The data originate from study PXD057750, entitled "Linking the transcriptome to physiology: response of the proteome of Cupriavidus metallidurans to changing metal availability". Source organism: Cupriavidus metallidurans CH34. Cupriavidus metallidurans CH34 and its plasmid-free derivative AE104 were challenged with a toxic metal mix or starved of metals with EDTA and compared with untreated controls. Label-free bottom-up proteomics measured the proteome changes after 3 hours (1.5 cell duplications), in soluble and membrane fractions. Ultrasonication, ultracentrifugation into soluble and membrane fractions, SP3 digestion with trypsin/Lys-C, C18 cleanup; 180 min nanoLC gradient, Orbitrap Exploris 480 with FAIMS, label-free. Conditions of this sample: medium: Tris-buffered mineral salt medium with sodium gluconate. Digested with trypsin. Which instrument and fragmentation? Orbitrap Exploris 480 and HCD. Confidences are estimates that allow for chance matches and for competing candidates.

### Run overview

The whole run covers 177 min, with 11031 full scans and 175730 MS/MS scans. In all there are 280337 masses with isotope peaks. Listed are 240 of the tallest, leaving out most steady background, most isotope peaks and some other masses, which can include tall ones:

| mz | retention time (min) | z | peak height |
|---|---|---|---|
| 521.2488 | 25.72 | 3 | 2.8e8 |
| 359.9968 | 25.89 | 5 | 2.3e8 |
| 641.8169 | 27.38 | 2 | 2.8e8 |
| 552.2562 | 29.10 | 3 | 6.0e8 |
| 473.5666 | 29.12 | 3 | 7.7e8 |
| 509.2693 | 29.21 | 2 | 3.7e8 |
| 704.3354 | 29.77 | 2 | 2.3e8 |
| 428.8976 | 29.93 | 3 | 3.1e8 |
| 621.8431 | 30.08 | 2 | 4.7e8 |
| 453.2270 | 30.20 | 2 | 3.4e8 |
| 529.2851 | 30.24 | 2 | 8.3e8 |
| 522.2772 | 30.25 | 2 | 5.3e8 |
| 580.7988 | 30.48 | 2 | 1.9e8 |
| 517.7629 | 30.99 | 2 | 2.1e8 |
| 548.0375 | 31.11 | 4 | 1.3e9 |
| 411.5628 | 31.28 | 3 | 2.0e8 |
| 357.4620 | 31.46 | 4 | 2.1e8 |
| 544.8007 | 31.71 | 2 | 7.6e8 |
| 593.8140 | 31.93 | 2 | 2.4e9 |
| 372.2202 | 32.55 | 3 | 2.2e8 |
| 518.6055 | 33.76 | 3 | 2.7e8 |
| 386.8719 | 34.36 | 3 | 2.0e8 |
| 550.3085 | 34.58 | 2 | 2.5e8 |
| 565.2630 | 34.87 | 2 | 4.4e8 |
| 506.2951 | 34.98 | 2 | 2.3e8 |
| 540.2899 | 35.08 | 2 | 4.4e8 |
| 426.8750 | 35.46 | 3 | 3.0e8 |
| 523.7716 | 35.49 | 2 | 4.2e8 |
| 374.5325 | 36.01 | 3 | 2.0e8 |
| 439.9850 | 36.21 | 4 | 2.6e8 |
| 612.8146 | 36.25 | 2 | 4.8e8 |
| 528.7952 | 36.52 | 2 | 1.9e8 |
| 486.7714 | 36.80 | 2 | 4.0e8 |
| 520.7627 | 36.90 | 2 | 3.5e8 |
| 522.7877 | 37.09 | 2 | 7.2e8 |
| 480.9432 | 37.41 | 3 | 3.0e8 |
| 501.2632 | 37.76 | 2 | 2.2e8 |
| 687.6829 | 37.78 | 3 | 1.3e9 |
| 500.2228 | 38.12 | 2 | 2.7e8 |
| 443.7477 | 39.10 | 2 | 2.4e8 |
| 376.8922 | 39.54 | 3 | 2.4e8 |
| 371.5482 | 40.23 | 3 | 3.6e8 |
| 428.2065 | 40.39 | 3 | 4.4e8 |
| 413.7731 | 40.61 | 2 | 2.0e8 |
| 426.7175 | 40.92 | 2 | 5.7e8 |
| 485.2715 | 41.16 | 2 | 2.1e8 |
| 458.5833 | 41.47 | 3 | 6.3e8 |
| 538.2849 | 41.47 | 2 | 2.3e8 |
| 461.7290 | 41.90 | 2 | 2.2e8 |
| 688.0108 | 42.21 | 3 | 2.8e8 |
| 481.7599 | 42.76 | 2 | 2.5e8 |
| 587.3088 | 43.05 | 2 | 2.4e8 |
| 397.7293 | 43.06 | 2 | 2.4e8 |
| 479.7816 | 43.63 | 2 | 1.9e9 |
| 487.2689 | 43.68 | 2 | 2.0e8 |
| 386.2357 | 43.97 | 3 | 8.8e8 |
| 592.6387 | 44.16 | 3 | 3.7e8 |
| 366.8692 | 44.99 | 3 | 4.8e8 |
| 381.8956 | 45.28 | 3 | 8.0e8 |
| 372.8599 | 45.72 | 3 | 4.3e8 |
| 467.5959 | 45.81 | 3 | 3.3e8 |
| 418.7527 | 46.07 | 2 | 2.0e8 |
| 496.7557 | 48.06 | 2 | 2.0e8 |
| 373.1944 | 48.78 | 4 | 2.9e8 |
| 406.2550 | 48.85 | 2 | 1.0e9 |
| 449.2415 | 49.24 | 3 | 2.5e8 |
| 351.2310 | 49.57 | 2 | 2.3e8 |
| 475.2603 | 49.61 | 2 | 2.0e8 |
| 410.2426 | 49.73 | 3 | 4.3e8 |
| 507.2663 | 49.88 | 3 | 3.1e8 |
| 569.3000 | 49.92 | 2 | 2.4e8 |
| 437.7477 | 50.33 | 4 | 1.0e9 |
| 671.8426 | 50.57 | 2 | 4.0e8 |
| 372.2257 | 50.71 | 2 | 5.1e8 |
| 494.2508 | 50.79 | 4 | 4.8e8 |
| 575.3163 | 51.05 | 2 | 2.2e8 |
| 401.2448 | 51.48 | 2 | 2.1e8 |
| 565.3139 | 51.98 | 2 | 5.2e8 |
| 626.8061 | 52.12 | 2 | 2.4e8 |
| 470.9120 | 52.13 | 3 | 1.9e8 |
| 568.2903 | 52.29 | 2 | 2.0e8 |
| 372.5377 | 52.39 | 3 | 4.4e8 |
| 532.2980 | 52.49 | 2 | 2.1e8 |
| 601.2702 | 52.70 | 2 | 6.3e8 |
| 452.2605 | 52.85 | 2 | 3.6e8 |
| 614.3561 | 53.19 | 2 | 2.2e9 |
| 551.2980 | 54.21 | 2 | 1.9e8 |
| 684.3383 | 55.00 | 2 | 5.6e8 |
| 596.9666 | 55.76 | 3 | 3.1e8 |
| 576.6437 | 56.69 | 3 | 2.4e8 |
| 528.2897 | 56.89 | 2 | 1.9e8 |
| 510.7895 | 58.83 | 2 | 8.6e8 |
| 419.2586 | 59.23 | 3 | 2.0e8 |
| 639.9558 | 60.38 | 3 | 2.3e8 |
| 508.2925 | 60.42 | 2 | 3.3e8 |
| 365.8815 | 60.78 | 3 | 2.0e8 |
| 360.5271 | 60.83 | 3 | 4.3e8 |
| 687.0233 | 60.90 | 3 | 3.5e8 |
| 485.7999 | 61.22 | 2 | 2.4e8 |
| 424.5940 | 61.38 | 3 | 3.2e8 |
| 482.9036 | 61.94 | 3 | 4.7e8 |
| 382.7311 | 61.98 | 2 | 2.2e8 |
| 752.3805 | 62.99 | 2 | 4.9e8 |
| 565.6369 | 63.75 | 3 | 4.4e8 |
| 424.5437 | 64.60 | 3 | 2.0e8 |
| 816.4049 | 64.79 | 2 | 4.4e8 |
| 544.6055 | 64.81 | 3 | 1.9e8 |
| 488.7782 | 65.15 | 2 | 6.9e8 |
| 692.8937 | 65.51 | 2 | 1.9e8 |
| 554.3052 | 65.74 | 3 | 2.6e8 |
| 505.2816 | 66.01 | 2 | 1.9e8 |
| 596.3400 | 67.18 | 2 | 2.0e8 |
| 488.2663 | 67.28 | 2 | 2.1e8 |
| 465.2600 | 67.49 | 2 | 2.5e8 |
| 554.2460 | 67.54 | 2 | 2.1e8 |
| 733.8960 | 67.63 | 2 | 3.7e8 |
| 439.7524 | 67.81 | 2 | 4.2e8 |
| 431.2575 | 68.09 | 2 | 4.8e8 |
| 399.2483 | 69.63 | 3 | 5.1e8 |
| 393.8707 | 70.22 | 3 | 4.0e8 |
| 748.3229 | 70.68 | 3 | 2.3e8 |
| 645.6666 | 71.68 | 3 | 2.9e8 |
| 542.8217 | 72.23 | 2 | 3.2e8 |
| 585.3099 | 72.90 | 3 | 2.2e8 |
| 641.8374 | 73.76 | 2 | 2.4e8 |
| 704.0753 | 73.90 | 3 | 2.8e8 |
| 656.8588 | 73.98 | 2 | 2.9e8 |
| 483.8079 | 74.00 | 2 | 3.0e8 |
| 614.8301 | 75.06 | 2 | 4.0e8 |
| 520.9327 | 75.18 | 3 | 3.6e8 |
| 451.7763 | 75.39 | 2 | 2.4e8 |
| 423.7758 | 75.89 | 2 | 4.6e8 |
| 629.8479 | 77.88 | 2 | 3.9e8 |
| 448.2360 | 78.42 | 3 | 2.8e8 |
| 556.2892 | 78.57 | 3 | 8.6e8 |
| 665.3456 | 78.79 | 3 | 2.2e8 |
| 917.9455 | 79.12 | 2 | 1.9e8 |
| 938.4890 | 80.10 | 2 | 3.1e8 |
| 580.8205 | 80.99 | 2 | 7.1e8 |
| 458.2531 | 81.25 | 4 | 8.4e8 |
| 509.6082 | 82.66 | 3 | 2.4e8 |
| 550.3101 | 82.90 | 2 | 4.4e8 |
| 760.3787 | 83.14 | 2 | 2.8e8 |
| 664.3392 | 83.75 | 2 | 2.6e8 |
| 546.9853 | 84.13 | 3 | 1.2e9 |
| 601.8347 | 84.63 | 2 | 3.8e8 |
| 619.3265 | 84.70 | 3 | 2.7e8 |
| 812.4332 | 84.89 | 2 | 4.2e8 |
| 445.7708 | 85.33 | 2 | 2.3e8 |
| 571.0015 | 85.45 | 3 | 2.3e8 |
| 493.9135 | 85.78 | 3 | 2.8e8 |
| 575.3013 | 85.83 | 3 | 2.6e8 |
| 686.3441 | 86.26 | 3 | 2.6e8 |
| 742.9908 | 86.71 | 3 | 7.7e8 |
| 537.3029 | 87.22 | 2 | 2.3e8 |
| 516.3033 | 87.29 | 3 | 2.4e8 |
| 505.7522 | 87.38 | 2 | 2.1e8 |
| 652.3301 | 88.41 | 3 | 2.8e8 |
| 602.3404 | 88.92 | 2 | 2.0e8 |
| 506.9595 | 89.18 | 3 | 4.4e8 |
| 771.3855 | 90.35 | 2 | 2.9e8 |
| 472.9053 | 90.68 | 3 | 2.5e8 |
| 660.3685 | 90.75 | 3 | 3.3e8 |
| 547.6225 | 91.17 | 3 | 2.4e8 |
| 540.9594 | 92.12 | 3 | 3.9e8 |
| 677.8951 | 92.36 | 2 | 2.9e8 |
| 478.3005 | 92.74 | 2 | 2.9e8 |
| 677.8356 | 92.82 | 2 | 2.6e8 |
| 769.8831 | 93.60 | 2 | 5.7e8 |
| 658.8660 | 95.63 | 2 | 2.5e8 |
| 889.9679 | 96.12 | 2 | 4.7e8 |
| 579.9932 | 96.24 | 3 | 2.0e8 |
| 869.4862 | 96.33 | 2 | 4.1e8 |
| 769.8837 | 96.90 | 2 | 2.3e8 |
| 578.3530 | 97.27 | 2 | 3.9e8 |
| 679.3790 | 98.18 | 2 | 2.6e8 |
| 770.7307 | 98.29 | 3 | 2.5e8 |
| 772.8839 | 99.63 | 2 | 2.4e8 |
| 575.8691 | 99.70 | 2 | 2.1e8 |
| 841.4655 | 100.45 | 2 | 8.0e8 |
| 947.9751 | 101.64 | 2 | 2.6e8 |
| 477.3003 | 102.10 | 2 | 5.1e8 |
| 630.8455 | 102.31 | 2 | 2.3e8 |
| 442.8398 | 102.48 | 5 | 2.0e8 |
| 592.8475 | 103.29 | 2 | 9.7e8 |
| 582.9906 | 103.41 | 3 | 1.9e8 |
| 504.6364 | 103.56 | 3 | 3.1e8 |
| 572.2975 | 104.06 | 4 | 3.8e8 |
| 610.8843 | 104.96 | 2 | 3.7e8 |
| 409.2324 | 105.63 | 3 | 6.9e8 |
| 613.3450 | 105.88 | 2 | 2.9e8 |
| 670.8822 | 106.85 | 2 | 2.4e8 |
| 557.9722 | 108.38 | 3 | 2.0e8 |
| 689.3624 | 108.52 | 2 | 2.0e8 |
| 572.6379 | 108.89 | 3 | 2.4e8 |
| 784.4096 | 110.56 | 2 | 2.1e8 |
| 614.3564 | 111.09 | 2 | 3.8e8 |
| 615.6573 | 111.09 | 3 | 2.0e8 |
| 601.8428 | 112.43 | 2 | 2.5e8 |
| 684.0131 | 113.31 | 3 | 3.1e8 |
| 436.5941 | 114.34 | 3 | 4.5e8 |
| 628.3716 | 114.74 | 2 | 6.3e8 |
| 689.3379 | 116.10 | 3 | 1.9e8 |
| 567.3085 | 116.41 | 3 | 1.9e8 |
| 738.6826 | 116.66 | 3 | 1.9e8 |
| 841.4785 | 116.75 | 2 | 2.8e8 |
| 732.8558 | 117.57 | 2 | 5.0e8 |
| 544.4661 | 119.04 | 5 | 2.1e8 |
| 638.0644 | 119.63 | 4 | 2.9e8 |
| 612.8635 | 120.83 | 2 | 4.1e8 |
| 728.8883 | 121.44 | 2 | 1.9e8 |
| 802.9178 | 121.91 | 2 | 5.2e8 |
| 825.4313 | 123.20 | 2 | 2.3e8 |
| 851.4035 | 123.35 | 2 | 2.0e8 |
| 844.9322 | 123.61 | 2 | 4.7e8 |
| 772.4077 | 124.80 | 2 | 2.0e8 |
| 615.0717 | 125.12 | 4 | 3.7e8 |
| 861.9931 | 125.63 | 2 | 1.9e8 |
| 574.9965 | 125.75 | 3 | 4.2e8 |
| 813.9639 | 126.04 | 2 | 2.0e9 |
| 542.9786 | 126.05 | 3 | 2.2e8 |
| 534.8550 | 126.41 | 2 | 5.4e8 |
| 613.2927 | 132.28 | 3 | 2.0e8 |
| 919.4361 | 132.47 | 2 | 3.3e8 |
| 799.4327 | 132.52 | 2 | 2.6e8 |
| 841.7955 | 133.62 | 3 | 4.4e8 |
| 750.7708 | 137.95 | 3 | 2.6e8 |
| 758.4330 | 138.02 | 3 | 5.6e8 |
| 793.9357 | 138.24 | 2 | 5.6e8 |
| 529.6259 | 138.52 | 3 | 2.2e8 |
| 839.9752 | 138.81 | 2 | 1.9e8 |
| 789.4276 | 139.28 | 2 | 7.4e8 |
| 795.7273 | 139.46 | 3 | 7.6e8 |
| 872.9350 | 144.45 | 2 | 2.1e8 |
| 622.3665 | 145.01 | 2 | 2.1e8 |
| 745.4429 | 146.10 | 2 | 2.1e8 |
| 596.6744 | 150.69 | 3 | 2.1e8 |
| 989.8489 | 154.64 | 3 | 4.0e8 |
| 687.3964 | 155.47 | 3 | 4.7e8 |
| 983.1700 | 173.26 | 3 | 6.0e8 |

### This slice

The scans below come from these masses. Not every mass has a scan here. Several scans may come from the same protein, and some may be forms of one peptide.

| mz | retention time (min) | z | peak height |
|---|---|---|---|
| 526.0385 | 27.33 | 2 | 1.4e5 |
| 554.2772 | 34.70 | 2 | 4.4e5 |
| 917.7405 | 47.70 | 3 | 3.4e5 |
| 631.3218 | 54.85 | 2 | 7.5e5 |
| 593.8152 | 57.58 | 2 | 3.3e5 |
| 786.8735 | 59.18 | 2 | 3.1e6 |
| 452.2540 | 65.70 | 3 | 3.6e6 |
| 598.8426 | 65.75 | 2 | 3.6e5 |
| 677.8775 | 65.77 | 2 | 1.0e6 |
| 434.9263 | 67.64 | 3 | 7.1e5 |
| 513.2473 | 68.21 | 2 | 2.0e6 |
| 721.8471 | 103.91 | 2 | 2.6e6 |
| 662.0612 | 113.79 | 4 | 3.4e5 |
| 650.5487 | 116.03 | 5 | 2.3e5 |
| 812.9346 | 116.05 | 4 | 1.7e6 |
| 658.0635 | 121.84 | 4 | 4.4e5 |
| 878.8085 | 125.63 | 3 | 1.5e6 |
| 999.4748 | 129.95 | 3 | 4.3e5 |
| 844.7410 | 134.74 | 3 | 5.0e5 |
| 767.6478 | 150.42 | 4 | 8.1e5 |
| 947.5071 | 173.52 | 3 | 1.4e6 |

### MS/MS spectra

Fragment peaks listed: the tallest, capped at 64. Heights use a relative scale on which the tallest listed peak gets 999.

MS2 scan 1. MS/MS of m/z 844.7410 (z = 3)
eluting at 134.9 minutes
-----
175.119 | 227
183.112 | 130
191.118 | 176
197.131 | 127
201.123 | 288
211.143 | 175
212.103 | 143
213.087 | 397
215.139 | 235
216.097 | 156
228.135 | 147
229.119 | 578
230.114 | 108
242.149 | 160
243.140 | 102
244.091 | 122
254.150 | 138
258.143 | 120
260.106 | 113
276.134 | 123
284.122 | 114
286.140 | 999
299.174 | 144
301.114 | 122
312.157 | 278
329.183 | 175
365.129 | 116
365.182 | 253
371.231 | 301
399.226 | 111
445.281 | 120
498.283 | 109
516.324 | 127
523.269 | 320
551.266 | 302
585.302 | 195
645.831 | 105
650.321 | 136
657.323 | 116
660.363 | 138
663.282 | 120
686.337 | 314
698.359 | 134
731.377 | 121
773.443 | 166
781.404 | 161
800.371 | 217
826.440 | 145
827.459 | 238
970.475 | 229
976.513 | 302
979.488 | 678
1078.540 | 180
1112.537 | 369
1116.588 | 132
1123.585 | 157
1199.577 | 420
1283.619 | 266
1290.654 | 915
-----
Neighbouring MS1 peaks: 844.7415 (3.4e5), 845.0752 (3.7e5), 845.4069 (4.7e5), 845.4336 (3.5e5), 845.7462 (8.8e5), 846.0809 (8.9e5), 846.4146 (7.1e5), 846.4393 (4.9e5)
Sequence: (pyro)-QPVGWVIGNEGGGVSPEWMAHVSR (very likely, 90%)
Matched peaks:
1199.577 → y10
1112.537 → y9
523.269 → a5
551.266 → b5
365.182 → b4
175.119 → y1
650.321 → b6
498.283 → y4

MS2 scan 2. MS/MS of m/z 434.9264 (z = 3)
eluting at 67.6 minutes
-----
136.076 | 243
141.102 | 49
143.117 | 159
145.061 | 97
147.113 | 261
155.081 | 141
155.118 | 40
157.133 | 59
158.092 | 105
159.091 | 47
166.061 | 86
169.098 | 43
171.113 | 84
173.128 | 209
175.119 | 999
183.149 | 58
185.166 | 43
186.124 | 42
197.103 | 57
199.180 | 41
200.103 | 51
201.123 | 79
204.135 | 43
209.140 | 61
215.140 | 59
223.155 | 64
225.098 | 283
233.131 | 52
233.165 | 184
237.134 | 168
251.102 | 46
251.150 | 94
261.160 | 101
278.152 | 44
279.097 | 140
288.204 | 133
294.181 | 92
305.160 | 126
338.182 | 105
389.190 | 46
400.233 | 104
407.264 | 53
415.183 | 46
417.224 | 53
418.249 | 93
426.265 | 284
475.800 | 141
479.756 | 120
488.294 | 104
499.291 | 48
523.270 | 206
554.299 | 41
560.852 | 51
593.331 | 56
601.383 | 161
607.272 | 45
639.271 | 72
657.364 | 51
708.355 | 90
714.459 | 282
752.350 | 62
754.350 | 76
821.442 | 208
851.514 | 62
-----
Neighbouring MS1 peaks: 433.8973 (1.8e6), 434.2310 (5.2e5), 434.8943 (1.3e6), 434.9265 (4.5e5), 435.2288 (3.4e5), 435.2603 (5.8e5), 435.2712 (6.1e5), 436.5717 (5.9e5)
Sequence: not identified

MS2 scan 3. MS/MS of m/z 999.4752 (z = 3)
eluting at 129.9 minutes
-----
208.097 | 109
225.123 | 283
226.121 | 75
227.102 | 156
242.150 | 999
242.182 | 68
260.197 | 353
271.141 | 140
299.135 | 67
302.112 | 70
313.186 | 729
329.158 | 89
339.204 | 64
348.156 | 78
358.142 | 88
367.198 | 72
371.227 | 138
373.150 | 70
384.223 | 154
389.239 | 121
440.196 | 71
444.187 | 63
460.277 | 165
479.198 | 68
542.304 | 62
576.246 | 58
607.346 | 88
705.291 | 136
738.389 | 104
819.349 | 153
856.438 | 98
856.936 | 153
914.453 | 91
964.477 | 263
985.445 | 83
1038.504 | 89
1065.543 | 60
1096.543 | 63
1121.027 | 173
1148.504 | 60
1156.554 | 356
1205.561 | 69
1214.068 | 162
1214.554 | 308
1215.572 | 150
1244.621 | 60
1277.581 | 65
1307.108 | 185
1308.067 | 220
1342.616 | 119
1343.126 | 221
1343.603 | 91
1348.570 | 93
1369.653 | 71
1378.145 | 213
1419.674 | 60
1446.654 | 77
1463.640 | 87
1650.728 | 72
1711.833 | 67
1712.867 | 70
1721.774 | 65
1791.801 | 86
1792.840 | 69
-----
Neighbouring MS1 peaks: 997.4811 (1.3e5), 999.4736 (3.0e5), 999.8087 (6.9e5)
Sequence: LQAAWDAGNQDDIREFTTPEMFAEIK (near certain, 99%)
Matched peaks:
242.150 → b2
313.186 → b3
1156.554 → y20++
260.197 → y2
225.123 → b2-NH3
964.477 → y8
1343.126 → y23++ isotope
1378.145 → y24++
1307.108 → y22++
1121.027 → y19++
460.277 → y4
1214.068 → y21++
227.102 → int. PE
384.223 → b4
856.936 → y14++ isotope
271.141 → int. QAA
371.227 → y3-H2O
705.291 → int. PEMFAE
389.239 → y3
1342.616 → y23++
738.389 → y6
856.438 → y14++
329.158 → int. AAW
358.142 → int. PEM
607.346 → y5
348.156 → int. FAE
367.198 → b4-NH3
302.112 → int. WD
373.150 → int. AWD
479.198 → int. EMFA
444.187 → int. AAWD
576.246 → int. PEMFA

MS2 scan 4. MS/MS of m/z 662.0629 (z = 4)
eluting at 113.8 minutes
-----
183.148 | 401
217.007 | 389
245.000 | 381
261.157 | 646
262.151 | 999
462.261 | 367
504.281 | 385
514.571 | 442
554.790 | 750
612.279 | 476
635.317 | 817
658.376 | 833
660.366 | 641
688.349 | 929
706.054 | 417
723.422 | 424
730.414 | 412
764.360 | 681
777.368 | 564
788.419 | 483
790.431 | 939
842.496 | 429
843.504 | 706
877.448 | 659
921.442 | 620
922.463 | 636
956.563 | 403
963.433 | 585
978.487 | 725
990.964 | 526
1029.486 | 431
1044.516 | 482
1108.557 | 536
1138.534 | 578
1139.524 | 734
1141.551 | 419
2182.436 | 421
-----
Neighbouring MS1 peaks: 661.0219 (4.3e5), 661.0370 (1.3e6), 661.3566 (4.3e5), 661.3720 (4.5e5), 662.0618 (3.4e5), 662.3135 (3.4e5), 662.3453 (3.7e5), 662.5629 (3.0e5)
Sequence: AGM(ox)GANFHLNIVEHC(cam)TLEMLESR (very likely, 90%)
Matched peaks:
262.151 → y2
635.317 → y5
978.487 → y8
764.360 → y6
877.448 → y7
922.463 → y15++
1138.534 → y9
504.281 → y4

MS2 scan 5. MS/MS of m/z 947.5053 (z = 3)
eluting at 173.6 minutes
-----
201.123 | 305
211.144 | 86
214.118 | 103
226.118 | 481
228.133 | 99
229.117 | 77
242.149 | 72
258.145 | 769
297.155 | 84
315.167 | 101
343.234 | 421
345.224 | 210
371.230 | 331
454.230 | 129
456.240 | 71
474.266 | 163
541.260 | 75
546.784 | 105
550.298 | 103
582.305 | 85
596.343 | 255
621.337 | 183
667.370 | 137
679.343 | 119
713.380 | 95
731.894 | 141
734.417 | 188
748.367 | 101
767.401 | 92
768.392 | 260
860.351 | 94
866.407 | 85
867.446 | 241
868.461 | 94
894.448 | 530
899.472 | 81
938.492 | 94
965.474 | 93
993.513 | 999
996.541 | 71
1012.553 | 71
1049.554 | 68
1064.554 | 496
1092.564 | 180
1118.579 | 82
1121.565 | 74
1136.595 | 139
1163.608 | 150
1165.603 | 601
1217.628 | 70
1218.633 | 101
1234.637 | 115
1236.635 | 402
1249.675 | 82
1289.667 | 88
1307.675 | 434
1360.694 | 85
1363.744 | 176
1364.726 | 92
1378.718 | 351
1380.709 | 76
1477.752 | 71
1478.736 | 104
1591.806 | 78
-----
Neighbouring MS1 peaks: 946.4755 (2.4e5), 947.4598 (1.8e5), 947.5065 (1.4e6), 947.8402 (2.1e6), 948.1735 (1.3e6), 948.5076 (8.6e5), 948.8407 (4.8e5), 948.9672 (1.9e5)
Sequence: TVGIPQPGGLESLNVAAATAVC(cam)LFEAVR (near certain, 99%)
Matched peaks:
993.513 → y8
258.145 → b3
1165.603 → y10
894.448 → y7
1064.554 → y9
226.118 → int. PQ
1307.675 → y12
343.234 → a4
1236.635 → y11
1378.718 → y13
371.230 → b4
201.123 → b2
596.343 → b6
345.224 → y3
734.417 → y6
621.337 → y5
474.266 → y4
1136.595 → b12
454.230 → int. PGGLE
550.298 → int. PQPGGL
214.118 → int. NV
315.167 → int. SLN
1218.633 → y11-H2O
228.133 → int. LN
1289.667 → y12-H2O
211.144 → int. IP
1360.694 → y13-H2O
297.155 → int. SLN-H2O
1118.579 → b12-H2O
1249.675 → b13
541.260 → int. PGGLES
242.149 → int. VAA
1049.554 → b11

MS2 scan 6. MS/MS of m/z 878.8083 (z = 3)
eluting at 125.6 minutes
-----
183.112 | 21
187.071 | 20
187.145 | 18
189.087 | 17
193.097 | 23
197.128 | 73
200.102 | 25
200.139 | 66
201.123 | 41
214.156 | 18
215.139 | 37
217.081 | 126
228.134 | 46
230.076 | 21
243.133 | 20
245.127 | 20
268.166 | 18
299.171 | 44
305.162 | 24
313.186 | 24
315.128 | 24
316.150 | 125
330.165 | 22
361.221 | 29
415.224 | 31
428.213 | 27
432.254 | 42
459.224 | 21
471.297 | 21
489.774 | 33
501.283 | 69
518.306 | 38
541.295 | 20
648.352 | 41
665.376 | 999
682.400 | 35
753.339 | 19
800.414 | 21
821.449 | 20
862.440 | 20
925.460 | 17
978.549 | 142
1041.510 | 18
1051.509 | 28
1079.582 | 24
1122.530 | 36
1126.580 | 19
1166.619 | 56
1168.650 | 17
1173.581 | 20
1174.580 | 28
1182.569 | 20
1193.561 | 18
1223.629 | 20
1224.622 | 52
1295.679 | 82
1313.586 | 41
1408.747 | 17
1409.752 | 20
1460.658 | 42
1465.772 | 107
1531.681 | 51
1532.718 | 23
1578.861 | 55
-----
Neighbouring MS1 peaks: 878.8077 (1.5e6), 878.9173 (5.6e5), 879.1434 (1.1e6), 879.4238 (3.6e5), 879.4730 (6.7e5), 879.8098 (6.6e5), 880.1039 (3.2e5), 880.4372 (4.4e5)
Sequence: TDVVTLDAQLLGIESTPAQHIASVR (near certain, 99%)
Matched peaks:
665.376 → y6-NH3
978.549 → y9
217.081 → b2
316.150 → b3
1465.772 → y14
1295.679 → y12
197.128 → int. TL-H2O
1166.619 → y11
1578.861 → y15
432.254 → y4
201.123 → int. VT
215.139 → int. TL
682.400 → y6
489.774 → y9++
415.224 → b4
361.221 → y3
428.213 → int. LDAQ
200.102 → int. AQ
315.128 → int. DAQ
313.186 → int. AQL
1079.582 → y10
330.165 → int. TLD
183.112 → int. VT-H2O
187.071 → int. DA
1409.752 → y13 isotope
243.133 → int. IE
187.145 → int. TL-CO
1408.747 → y13
925.460 → b9-H2O
189.087 → a2

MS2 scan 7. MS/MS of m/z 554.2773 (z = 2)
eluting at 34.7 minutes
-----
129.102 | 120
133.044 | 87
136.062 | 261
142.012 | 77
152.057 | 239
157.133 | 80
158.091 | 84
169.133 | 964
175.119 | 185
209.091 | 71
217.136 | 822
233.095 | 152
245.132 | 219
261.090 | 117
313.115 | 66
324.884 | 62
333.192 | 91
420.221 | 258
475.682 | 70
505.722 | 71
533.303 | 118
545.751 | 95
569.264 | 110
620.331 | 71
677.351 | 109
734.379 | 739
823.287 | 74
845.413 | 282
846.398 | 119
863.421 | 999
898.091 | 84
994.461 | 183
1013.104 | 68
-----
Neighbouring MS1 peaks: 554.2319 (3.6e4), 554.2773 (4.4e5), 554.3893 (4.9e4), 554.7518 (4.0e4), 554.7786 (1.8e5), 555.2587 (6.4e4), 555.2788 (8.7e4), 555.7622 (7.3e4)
Sequence: LMEGGSLSTGR (near certain, 99%)
Matched peaks:
863.421 → y9
217.136 → a2
734.379 → y8
845.413 → y9-H2O
420.221 → y4
245.132 → b2
175.119 → y1
994.461 → y10
233.095 → int. ME-CO
846.398 → y9-NH3
533.303 → y5
261.090 → int. ME
677.351 → y7
333.192 → y3
158.091 → y1-NH3
620.331 → y6

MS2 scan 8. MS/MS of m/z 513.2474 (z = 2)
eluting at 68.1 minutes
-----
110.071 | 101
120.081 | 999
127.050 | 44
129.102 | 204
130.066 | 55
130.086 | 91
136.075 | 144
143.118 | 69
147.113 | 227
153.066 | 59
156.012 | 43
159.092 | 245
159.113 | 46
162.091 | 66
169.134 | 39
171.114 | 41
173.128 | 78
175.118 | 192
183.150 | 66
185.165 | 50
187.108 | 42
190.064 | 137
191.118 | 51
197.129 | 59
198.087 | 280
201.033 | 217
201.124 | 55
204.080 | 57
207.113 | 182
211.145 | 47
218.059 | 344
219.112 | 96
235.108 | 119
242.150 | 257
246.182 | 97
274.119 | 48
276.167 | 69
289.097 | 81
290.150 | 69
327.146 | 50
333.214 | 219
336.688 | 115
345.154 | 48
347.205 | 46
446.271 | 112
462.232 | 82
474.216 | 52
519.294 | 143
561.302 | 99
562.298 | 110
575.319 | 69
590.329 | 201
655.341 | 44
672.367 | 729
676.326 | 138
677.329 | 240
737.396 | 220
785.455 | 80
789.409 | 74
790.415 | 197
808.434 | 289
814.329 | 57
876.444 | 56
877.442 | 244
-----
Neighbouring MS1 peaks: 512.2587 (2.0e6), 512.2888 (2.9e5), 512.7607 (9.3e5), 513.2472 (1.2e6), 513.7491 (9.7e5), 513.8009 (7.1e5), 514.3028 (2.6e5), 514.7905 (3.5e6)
Sequence: GC(cam)AFAWSVK (near certain, 99%)
Matched peaks:
120.081 → imm(F)
218.059 → b2
808.434 → y7
159.092 → imm(W)
147.113 → y1
737.396 → y6
333.214 → y3
129.102 → y1-H2O
590.329 → y5
790.415 → y7-H2O
519.294 → y4
190.064 → a2
246.182 → y2
130.086 → y1-NH3
289.097 → b3
290.150 → int. AFA
327.146 → int. AWS-H2O
345.154 → int. AWS
Another precursor seems to contribute: AGIIPLGETR (2+), giving y1 175.118, b3 242.150, y2 276.167, y4 462.232, y5 575.319, y6 672.367, y7 785.455

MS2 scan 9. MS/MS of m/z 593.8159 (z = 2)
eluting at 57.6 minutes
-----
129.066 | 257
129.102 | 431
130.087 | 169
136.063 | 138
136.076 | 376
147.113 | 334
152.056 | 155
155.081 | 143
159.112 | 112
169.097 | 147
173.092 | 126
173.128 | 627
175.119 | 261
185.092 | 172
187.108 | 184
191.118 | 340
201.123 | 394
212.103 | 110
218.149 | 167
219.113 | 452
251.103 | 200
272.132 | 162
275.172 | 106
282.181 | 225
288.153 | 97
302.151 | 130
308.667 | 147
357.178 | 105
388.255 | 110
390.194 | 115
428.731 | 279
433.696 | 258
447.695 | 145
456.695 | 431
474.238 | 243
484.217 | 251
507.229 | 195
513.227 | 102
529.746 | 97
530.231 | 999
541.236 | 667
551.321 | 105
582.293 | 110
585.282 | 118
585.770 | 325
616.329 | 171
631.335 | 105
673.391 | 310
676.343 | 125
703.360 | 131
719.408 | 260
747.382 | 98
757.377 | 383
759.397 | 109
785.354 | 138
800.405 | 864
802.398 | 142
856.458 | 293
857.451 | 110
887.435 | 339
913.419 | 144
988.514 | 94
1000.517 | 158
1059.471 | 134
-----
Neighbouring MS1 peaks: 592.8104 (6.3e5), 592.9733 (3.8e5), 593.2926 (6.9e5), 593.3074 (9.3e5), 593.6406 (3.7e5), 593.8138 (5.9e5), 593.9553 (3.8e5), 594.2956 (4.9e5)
Sequence: VSLSPSPC(cam)LAR (near certain, 99%)
Matched peaks:
800.405 → y7
887.435 → y8
175.119 → y1
282.181 → b3-H2O
187.108 → b2
616.329 → y5
1000.517 → y9
169.097 → b2-H2O
308.667 → y5++
703.360 → y6
159.112 → a2

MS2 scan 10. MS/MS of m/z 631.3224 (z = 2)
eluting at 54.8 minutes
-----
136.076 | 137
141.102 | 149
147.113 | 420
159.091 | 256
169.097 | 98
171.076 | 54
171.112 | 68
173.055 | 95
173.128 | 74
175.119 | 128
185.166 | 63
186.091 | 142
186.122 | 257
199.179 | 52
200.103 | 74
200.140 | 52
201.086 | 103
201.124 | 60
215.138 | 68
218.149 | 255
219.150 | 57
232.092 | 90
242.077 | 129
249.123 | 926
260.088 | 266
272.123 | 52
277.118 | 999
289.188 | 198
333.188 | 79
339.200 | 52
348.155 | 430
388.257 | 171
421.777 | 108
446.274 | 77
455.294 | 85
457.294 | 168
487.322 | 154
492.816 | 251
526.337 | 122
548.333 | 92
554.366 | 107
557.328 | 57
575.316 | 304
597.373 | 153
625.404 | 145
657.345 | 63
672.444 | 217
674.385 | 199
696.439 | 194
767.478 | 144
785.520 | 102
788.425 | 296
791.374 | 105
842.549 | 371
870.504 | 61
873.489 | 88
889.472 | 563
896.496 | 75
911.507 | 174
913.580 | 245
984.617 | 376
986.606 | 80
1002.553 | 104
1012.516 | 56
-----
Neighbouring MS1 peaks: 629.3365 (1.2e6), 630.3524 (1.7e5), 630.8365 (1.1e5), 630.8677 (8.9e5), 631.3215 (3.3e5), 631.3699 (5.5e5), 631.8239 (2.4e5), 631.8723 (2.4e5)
Sequence: DGSLTNVELASR (near certain, 99%)
Matched peaks:
889.472 → y8
575.316 → y5
788.425 → y7
260.088 → b3
674.385 → y6
242.077 → b3-H2O
175.119 → y1
1002.553 → y9
173.055 → b2
232.092 → a3
333.188 → y3
446.274 → y4

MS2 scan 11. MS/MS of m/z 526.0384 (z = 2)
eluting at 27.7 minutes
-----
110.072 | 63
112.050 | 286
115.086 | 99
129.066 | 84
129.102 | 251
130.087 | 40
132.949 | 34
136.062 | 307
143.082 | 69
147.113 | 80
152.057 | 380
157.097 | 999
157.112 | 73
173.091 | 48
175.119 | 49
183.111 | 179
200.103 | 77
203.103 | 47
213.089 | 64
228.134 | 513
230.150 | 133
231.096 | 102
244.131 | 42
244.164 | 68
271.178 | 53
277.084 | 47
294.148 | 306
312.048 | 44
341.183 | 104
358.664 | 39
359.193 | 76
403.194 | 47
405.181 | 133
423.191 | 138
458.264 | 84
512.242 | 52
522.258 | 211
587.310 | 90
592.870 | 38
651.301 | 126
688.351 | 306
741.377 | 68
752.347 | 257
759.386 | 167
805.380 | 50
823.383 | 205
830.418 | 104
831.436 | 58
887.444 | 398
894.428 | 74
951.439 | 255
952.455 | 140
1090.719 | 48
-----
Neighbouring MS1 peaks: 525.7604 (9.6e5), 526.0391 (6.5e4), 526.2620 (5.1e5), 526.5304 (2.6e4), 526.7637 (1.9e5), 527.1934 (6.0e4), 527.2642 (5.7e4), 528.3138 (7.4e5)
Sequence: unidentified
Several fragments fit a peptide of similar m/z: VGAATEVEM(ox)K (2+), giving y1 147.113, b2 157.097, b3 228.134, y2 294.148, y3 423.191, y4 522.258, y5 651.301, y6 752.347, y7 823.383, y8 894.428, y9 951.439

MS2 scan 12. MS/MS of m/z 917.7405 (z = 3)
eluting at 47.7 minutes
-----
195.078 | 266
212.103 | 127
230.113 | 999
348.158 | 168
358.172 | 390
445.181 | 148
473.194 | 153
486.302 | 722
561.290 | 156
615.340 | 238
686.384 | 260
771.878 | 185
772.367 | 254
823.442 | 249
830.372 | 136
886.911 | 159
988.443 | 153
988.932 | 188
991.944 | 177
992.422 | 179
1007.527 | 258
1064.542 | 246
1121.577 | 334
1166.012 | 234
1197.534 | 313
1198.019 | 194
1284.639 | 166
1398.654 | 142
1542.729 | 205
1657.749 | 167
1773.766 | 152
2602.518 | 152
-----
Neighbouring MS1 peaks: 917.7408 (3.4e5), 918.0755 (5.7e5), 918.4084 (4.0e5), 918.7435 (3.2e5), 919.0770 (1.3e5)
Sequence: TQQPSYAGM(ox)GGN(deam)GSNYGGPSHAEPTLR (very likely, 90%)
Matched peaks:
230.113 → b2
486.302 → y4
358.172 → b3
1121.577 → y11
1197.534 → y24++
686.384 → y6
1007.527 → y9
823.442 → y7
1064.542 → y10
615.340 → y5
1542.729 → y15
771.878 → y15++
348.158 → int. PSY
1657.749 → y16
1284.639 → y12
561.290 → y11++
988.443 → y20++
1398.654 → y13
212.103 → b2-H2O

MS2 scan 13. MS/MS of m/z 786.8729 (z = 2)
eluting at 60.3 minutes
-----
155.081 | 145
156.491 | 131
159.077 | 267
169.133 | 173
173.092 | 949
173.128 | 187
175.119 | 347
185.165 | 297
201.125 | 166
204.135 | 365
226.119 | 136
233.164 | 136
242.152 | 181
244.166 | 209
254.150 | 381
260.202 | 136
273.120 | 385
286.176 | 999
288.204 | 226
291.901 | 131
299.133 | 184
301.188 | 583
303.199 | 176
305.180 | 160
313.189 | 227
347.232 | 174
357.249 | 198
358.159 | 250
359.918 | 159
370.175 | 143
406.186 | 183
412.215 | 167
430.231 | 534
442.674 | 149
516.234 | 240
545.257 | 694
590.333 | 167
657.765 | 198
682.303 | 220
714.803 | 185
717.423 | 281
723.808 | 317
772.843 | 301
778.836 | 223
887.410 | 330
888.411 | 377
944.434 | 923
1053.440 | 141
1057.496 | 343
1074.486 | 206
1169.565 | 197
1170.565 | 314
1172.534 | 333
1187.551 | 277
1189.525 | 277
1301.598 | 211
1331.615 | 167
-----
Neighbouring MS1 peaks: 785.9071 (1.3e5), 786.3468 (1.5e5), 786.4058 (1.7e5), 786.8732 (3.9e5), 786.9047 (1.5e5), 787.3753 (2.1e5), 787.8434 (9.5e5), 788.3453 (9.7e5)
Sequence: LQAAWDAGNQDDIR (very likely, 90%)
Matched peaks:
888.411 → y8
175.119 → y1
1189.525 → y10
313.189 → b3
288.204 → y2
242.152 → b2
1331.615 → y12

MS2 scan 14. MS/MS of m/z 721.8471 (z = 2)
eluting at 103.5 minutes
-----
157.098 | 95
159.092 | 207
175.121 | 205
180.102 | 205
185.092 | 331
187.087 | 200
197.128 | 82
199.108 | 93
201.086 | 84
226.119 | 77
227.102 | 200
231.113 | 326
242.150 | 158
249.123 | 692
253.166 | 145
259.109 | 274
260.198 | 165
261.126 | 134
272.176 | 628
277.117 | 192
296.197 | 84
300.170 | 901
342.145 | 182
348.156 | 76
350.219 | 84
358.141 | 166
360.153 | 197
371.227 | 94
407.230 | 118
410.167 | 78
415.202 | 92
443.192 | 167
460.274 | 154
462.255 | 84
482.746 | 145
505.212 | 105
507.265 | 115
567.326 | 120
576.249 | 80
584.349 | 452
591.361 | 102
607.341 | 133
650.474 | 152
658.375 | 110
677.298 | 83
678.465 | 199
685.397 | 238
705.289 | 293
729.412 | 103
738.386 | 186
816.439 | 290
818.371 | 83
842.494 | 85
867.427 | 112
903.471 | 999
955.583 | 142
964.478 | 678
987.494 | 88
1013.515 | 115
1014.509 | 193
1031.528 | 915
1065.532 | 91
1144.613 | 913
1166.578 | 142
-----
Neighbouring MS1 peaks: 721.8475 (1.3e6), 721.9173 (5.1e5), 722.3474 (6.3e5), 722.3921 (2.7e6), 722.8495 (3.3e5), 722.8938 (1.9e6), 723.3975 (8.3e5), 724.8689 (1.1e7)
Compared with scan 3, this peptide measures about 1553.72 Da lighter. Shared peaks include scan 3's y2, y4, y5, y6 and y8.
Sequence: EFTTPEMFAEIK (near certain, 99%)
Matched peaks:
249.123 → a2
964.478 → y8
705.289 → int. PEMFAE
259.109 → b2-H2O
360.153 → b3-H2O
277.117 → b2
738.386 → y6
358.141 → int. PEM
260.198 → y2
460.274 → y4
482.746 → y8++
1166.578 → y10
607.341 → y5
867.427 → y7
505.212 → int. PEMF
371.227 → y3-H2O
1065.532 → y9
576.249 → int. PEMFA
348.156 → int. FAE
Another precursor seems to contribute: LM(ox)QVLLAPVVSEK (2+), giving b2 261.126, y4 462.255, y6 658.375, y7 729.412, y8 842.494, y9 955.583

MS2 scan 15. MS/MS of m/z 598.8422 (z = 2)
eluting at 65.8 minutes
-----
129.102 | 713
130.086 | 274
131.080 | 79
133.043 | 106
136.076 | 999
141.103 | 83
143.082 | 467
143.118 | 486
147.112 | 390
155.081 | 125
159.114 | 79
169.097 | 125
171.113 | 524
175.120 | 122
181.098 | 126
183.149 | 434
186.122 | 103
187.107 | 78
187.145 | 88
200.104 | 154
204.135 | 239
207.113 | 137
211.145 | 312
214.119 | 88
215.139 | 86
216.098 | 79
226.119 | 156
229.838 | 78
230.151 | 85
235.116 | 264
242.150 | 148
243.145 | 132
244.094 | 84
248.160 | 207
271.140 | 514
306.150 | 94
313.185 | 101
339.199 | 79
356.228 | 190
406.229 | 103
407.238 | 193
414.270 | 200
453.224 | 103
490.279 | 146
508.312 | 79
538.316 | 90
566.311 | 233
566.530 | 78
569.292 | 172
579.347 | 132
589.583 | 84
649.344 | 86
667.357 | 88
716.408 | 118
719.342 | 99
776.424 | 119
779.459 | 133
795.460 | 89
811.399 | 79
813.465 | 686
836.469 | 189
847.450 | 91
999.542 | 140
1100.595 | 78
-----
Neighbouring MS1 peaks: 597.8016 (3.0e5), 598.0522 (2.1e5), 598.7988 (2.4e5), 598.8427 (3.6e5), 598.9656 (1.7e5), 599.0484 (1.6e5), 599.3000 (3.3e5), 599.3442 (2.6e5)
Sequence: AAAGIPHAFLTK (near certain, 99%)
Matched peaks:
129.102 → y1-H2O
813.465 → y7
271.140 → b4
143.082 → b2
147.112 → y1
130.086 → y1-NH3
566.311 → int. PHAFL
248.160 → y2
407.238 → y7++
200.104 → int. AAG
242.150 → int. AGI
243.145 → a4
579.347 → y5
716.408 → y6
186.122 → a3
453.224 → int. PHAF
313.185 → int. AAGI
214.119 → b3
667.357 → int. PHAFLT
230.151 → y2-H2O
508.312 → y4

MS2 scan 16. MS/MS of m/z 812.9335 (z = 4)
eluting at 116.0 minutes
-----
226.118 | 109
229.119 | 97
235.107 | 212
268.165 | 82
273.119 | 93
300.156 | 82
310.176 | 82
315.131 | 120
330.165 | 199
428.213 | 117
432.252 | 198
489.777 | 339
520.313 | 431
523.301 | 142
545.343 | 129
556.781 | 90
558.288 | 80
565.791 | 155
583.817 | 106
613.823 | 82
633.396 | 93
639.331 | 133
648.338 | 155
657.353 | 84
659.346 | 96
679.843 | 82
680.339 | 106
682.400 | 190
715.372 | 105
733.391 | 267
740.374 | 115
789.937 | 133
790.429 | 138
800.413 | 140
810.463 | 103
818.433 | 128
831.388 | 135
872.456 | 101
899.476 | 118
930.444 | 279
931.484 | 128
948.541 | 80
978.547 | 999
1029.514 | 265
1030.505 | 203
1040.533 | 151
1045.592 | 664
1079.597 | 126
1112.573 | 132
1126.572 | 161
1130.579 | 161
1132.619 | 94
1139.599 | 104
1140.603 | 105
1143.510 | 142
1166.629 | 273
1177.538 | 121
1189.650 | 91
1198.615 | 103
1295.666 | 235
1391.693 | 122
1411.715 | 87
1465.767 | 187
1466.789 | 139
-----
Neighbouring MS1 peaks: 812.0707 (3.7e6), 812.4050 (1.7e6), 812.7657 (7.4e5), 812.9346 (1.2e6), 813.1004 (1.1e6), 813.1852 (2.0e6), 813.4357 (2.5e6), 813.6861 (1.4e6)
Compared with scan 6, this peptide measures about 614.30 Da heavier. The peaks in common include scan 6's y4, y6, y9, y9++, y10, y11, y12 and y14. Moved by the same mass: scan 6's b2 to 831.388 (b8 here), b3 to 930.444 (b9 here), b4 to 1029.514 (b10 here).
Sequence: GSEVNKTDVVTLDAQLLGIESTPAQHIASVR (near certain, 99%)
Matched peaks:
978.547 → y9
489.777 → y9++
930.444 → b9
1166.629 → y11
733.391 → y14++
1029.514 → b10
1295.666 → y12
330.165 → int. TLD
432.252 → y4
682.400 → y6
1465.767 → y14
1130.579 → b11
565.791 → b11++
648.338 → y12++
831.388 → b8
789.937 → y15++
639.331 → y12-H2O++
1112.573 → b11-H2O
545.343 → y5
1079.597 → y10
315.131 → int. DAQ
428.213 → int. LDAQ
583.817 → y11++
680.339 → b13++ isotope
715.372 → b14++
810.463 → y7
229.119 → int. EV
556.781 → b11-H2O++
1411.715 → b14-H2O
300.156 → int. LDA
679.843 → b13++
613.823 → b12-NH3++
Another precursor seems to contribute: EPNDPAWYGLVAPAGTPDDVINK (3+), giving y7 800.413, y11 1126.572, b10 1143.510, y15 1466.789

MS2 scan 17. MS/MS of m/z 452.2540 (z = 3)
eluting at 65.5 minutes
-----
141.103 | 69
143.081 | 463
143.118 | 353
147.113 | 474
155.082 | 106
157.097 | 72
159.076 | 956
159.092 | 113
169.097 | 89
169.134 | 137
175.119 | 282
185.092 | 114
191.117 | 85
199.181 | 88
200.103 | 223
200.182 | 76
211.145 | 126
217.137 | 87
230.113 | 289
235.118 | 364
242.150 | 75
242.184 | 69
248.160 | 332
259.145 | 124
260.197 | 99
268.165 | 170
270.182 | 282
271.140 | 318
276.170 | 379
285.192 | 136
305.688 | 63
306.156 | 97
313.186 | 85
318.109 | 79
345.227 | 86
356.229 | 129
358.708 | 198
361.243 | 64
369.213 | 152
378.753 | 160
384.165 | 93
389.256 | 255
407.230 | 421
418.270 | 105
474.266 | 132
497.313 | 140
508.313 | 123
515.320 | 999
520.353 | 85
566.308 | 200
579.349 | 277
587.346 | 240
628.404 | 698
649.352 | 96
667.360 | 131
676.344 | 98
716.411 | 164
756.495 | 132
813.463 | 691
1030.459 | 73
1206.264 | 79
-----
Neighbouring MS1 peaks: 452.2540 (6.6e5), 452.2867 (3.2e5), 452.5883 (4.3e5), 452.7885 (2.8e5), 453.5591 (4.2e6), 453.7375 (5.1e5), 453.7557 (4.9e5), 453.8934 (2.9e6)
Relative to scan 15, this peptide measures about 158.07 Da heavier. The peaks in common include that scan's y1, y2, y4, y5, y6, y7 and y7++.
Sequence: SAAAAGIPHAFLTK (near certain, 99%)
Matched peaks:
159.076 → b2
813.463 → y7
147.113 → y1
407.230 → y7++
248.160 → y2
271.140 → int. AAAG
230.113 → b3
579.349 → y5
200.103 → int. AAG
566.308 → int. PHAFL
358.708 → y6++
268.165 → int. GIP
716.411 → y6
667.360 → int. PHAFLT
508.313 → y4
306.156 → int. PHA
313.186 → int. AAGI
242.150 → int. AGI
361.243 → y3
Another precursor seems to contribute: FKLPGLTK (2+), giving b2 276.170, b3 389.256, y5 515.320, y6 628.404, y7 756.495

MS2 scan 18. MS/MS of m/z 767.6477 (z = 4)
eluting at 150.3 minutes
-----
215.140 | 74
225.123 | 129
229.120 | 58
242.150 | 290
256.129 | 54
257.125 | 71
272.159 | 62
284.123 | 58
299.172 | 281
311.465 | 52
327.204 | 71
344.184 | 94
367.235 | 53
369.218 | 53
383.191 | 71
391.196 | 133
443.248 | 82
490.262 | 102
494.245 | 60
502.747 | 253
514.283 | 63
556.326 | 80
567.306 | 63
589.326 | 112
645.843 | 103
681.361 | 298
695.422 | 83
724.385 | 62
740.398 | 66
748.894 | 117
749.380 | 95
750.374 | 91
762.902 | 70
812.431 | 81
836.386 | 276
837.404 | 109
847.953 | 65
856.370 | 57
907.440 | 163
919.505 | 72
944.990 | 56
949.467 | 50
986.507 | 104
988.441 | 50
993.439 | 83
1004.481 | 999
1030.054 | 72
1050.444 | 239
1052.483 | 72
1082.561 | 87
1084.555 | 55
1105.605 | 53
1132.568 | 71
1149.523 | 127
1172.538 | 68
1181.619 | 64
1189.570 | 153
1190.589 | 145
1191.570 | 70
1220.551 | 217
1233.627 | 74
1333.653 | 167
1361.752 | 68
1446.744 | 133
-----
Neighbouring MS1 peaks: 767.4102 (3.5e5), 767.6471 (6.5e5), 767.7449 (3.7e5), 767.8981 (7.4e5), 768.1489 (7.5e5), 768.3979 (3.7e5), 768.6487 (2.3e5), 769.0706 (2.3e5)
Sequence: AGQSVLDGIHLAQAYVAALGQPASC(cam)VVSER (very likely, 90%)
Matched peaks:
1004.481 → y9
681.361 → b14++
836.386 → y7
502.747 → y9++
907.440 → y8
1189.570 → y11
1190.589 → y23-NH3++
391.196 → y3
589.326 → y5
645.843 → b13++
490.262 → y4
812.431 → b16++
257.125 → b3
762.902 → b15++
1172.538 → y11-NH3
847.953 → b17++
229.120 → int. LD
256.129 → int. PAS
Another precursor seems to contribute: LQGITLEVIIAVGHTDSFGSDK (3+), giving b2 242.150, b3 299.172, y8 856.370, y10 1050.444, y11 1149.523, y12 1220.551

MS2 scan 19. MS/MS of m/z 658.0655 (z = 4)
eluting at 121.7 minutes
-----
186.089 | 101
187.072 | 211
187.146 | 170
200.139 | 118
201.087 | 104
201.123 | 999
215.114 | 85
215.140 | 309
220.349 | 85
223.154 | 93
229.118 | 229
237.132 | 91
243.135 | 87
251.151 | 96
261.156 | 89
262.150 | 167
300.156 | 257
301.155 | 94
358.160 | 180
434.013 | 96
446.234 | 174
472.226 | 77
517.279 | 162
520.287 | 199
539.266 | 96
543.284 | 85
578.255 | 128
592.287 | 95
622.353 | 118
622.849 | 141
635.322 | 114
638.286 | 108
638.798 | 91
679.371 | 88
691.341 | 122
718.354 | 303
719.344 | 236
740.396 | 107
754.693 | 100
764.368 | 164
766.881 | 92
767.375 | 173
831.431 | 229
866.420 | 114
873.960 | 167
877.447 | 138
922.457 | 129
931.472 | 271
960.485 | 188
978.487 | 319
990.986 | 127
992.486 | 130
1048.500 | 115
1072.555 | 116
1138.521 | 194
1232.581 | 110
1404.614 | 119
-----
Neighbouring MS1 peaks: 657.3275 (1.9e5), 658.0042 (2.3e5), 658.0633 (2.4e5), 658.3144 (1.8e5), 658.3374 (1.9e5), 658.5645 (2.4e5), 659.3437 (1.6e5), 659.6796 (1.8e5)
Against scan 4, the neutral mass is about 15.99 Da lighter. Recurring here: scan 4's y2, y5, y6, y7, y8, y9 and y15++.
Sequence: AGMGANFHLNIVEHC(cam)TLEMLESR (very likely, 90%)
Matched peaks:
978.487 → y8
1138.521 → y9
960.485 → y8-H2O
262.150 → y2
764.368 → y6
877.447 → y7
922.457 → y15++
990.986 → y16++
1404.614 → y11
635.322 → y5
638.286 → y10++

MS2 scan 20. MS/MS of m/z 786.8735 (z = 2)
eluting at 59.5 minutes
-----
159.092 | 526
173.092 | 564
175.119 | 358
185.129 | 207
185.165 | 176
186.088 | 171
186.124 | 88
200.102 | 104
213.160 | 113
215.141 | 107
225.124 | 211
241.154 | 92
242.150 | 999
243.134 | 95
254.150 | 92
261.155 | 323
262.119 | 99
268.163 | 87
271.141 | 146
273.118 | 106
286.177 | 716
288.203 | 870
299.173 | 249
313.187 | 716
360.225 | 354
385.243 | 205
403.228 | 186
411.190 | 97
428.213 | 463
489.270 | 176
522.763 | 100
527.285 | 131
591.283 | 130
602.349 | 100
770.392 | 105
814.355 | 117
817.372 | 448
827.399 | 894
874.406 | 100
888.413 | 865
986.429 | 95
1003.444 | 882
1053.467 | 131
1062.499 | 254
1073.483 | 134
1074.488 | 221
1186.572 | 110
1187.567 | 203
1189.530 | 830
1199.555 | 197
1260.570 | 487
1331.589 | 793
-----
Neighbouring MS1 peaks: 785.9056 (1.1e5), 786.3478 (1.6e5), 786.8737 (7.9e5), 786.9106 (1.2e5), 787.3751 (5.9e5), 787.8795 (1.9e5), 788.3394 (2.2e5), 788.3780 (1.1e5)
The same precursor as scan 13. Shared peaks include that scan's b2, b3, y1, y2, y8, y10 and y12.
Sequence: LQAAWDAGNQDDIR (near certain, 99%)
Matched peaks:
242.150 → b2
1003.444 → y9
288.203 → y2
888.413 → y8
1189.530 → y10
1331.589 → y12
313.187 → b3
159.092 → imm(W)
1260.570 → y11
817.372 → y7
175.119 → y1
225.124 → b2-NH3
403.228 → y3
271.141 → int. QAA
200.102 → int. QA
986.429 → y9-NH3

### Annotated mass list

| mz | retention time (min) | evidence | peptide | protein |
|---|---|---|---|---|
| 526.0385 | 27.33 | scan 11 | unassigned | - |
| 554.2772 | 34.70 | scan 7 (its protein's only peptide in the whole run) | LMEGGSLSTGR | YfiR family protein (Q1LL53) (rests on one peptide) |
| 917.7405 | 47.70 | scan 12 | TQQPSYAGM(ox)GGN(deam)GSNYGGPSHAEPTLR | Import inner membrane translocase, subunit Tim44 (Q1LRG8) |
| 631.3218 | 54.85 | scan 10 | DGSLTNVELASR | Transcriptional regulator, AsnC family (Q1LEK5) |
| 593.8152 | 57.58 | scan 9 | VSLSPSPC(cam)LAR | Transcriptional regulator, AsnC family (Q1LEK5) |
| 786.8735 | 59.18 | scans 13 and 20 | LQAAWDAGNQDDIR | Import inner membrane translocase, subunit Tim44 (Q1LRG8) |
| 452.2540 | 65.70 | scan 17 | SAAAAGIPHAFLTK | rlmB |
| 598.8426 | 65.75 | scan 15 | AAAGIPHAFLTK | rlmB |
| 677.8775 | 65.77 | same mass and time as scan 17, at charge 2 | SAAAAGIPHAFLTK | rlmB |
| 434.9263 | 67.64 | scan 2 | unassigned | - |
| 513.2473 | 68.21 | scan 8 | GC(cam)AFAWSVK | rlmB |
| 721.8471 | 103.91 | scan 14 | EFTTPEMFAEIK | Import inner membrane translocase, subunit Tim44 (Q1LRG8) |
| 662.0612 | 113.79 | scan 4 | AGM(ox)GANFHLNIVEHC(cam)TLEMLESR | rlmB |
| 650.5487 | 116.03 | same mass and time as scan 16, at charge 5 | GSEVNKTDVVTLDAQLLGIESTPAQHIASVR | Import inner membrane translocase, subunit Tim44 (Q1LRG8) |
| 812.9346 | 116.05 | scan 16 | GSEVNKTDVVTLDAQLLGIESTPAQHIASVR | Import inner membrane translocase, subunit Tim44 (Q1LRG8) |
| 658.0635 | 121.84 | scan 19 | AGMGANFHLNIVEHC(cam)TLEMLESR | rlmB |
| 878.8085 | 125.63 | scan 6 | TDVVTLDAQLLGIESTPAQHIASVR | Import inner membrane translocase, subunit Tim44 (Q1LRG8) |
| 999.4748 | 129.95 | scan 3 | LQAAWDAGNQDDIREFTTPEMFAEIK | Import inner membrane translocase, subunit Tim44 (Q1LRG8) |
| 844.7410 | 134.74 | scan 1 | (pyro)-QPVGWVIGNEGGGVSPEWMAHVSR | rlmB |
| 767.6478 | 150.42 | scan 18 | AGQSVLDGIHLAQAYVAALGQPASC(cam)VVSER | rlmB |
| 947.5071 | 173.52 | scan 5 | TVGIPQPGGLESLNVAAATAVC(cam)LFEAVR | rlmB |

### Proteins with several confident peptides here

- Scans 1, 4, 5, 8, 15, 17, 18 and 19: 7 peptides of 23S rRNA methyltransferase (rlmB, Q1LNE3). These scans cover residues 28-57, 133-155, 159-181 and 204-255 of its 262 residues.
- Scans 3, 6, 12, 13, 14, 16 and 20: 6 peptides of Import inner membrane translocase, subunit Tim44 (Rmet_0372, Q1LRG8). These scans cover residues 146-172, 226-251 and 258-288 of its 329 residues.
- Scans 9 and 10: 2 peptides of Transcriptional regulator, AsnC family (Rmet_4559, Q1LEK5). These scans cover residues 20-42 of its 156 residues.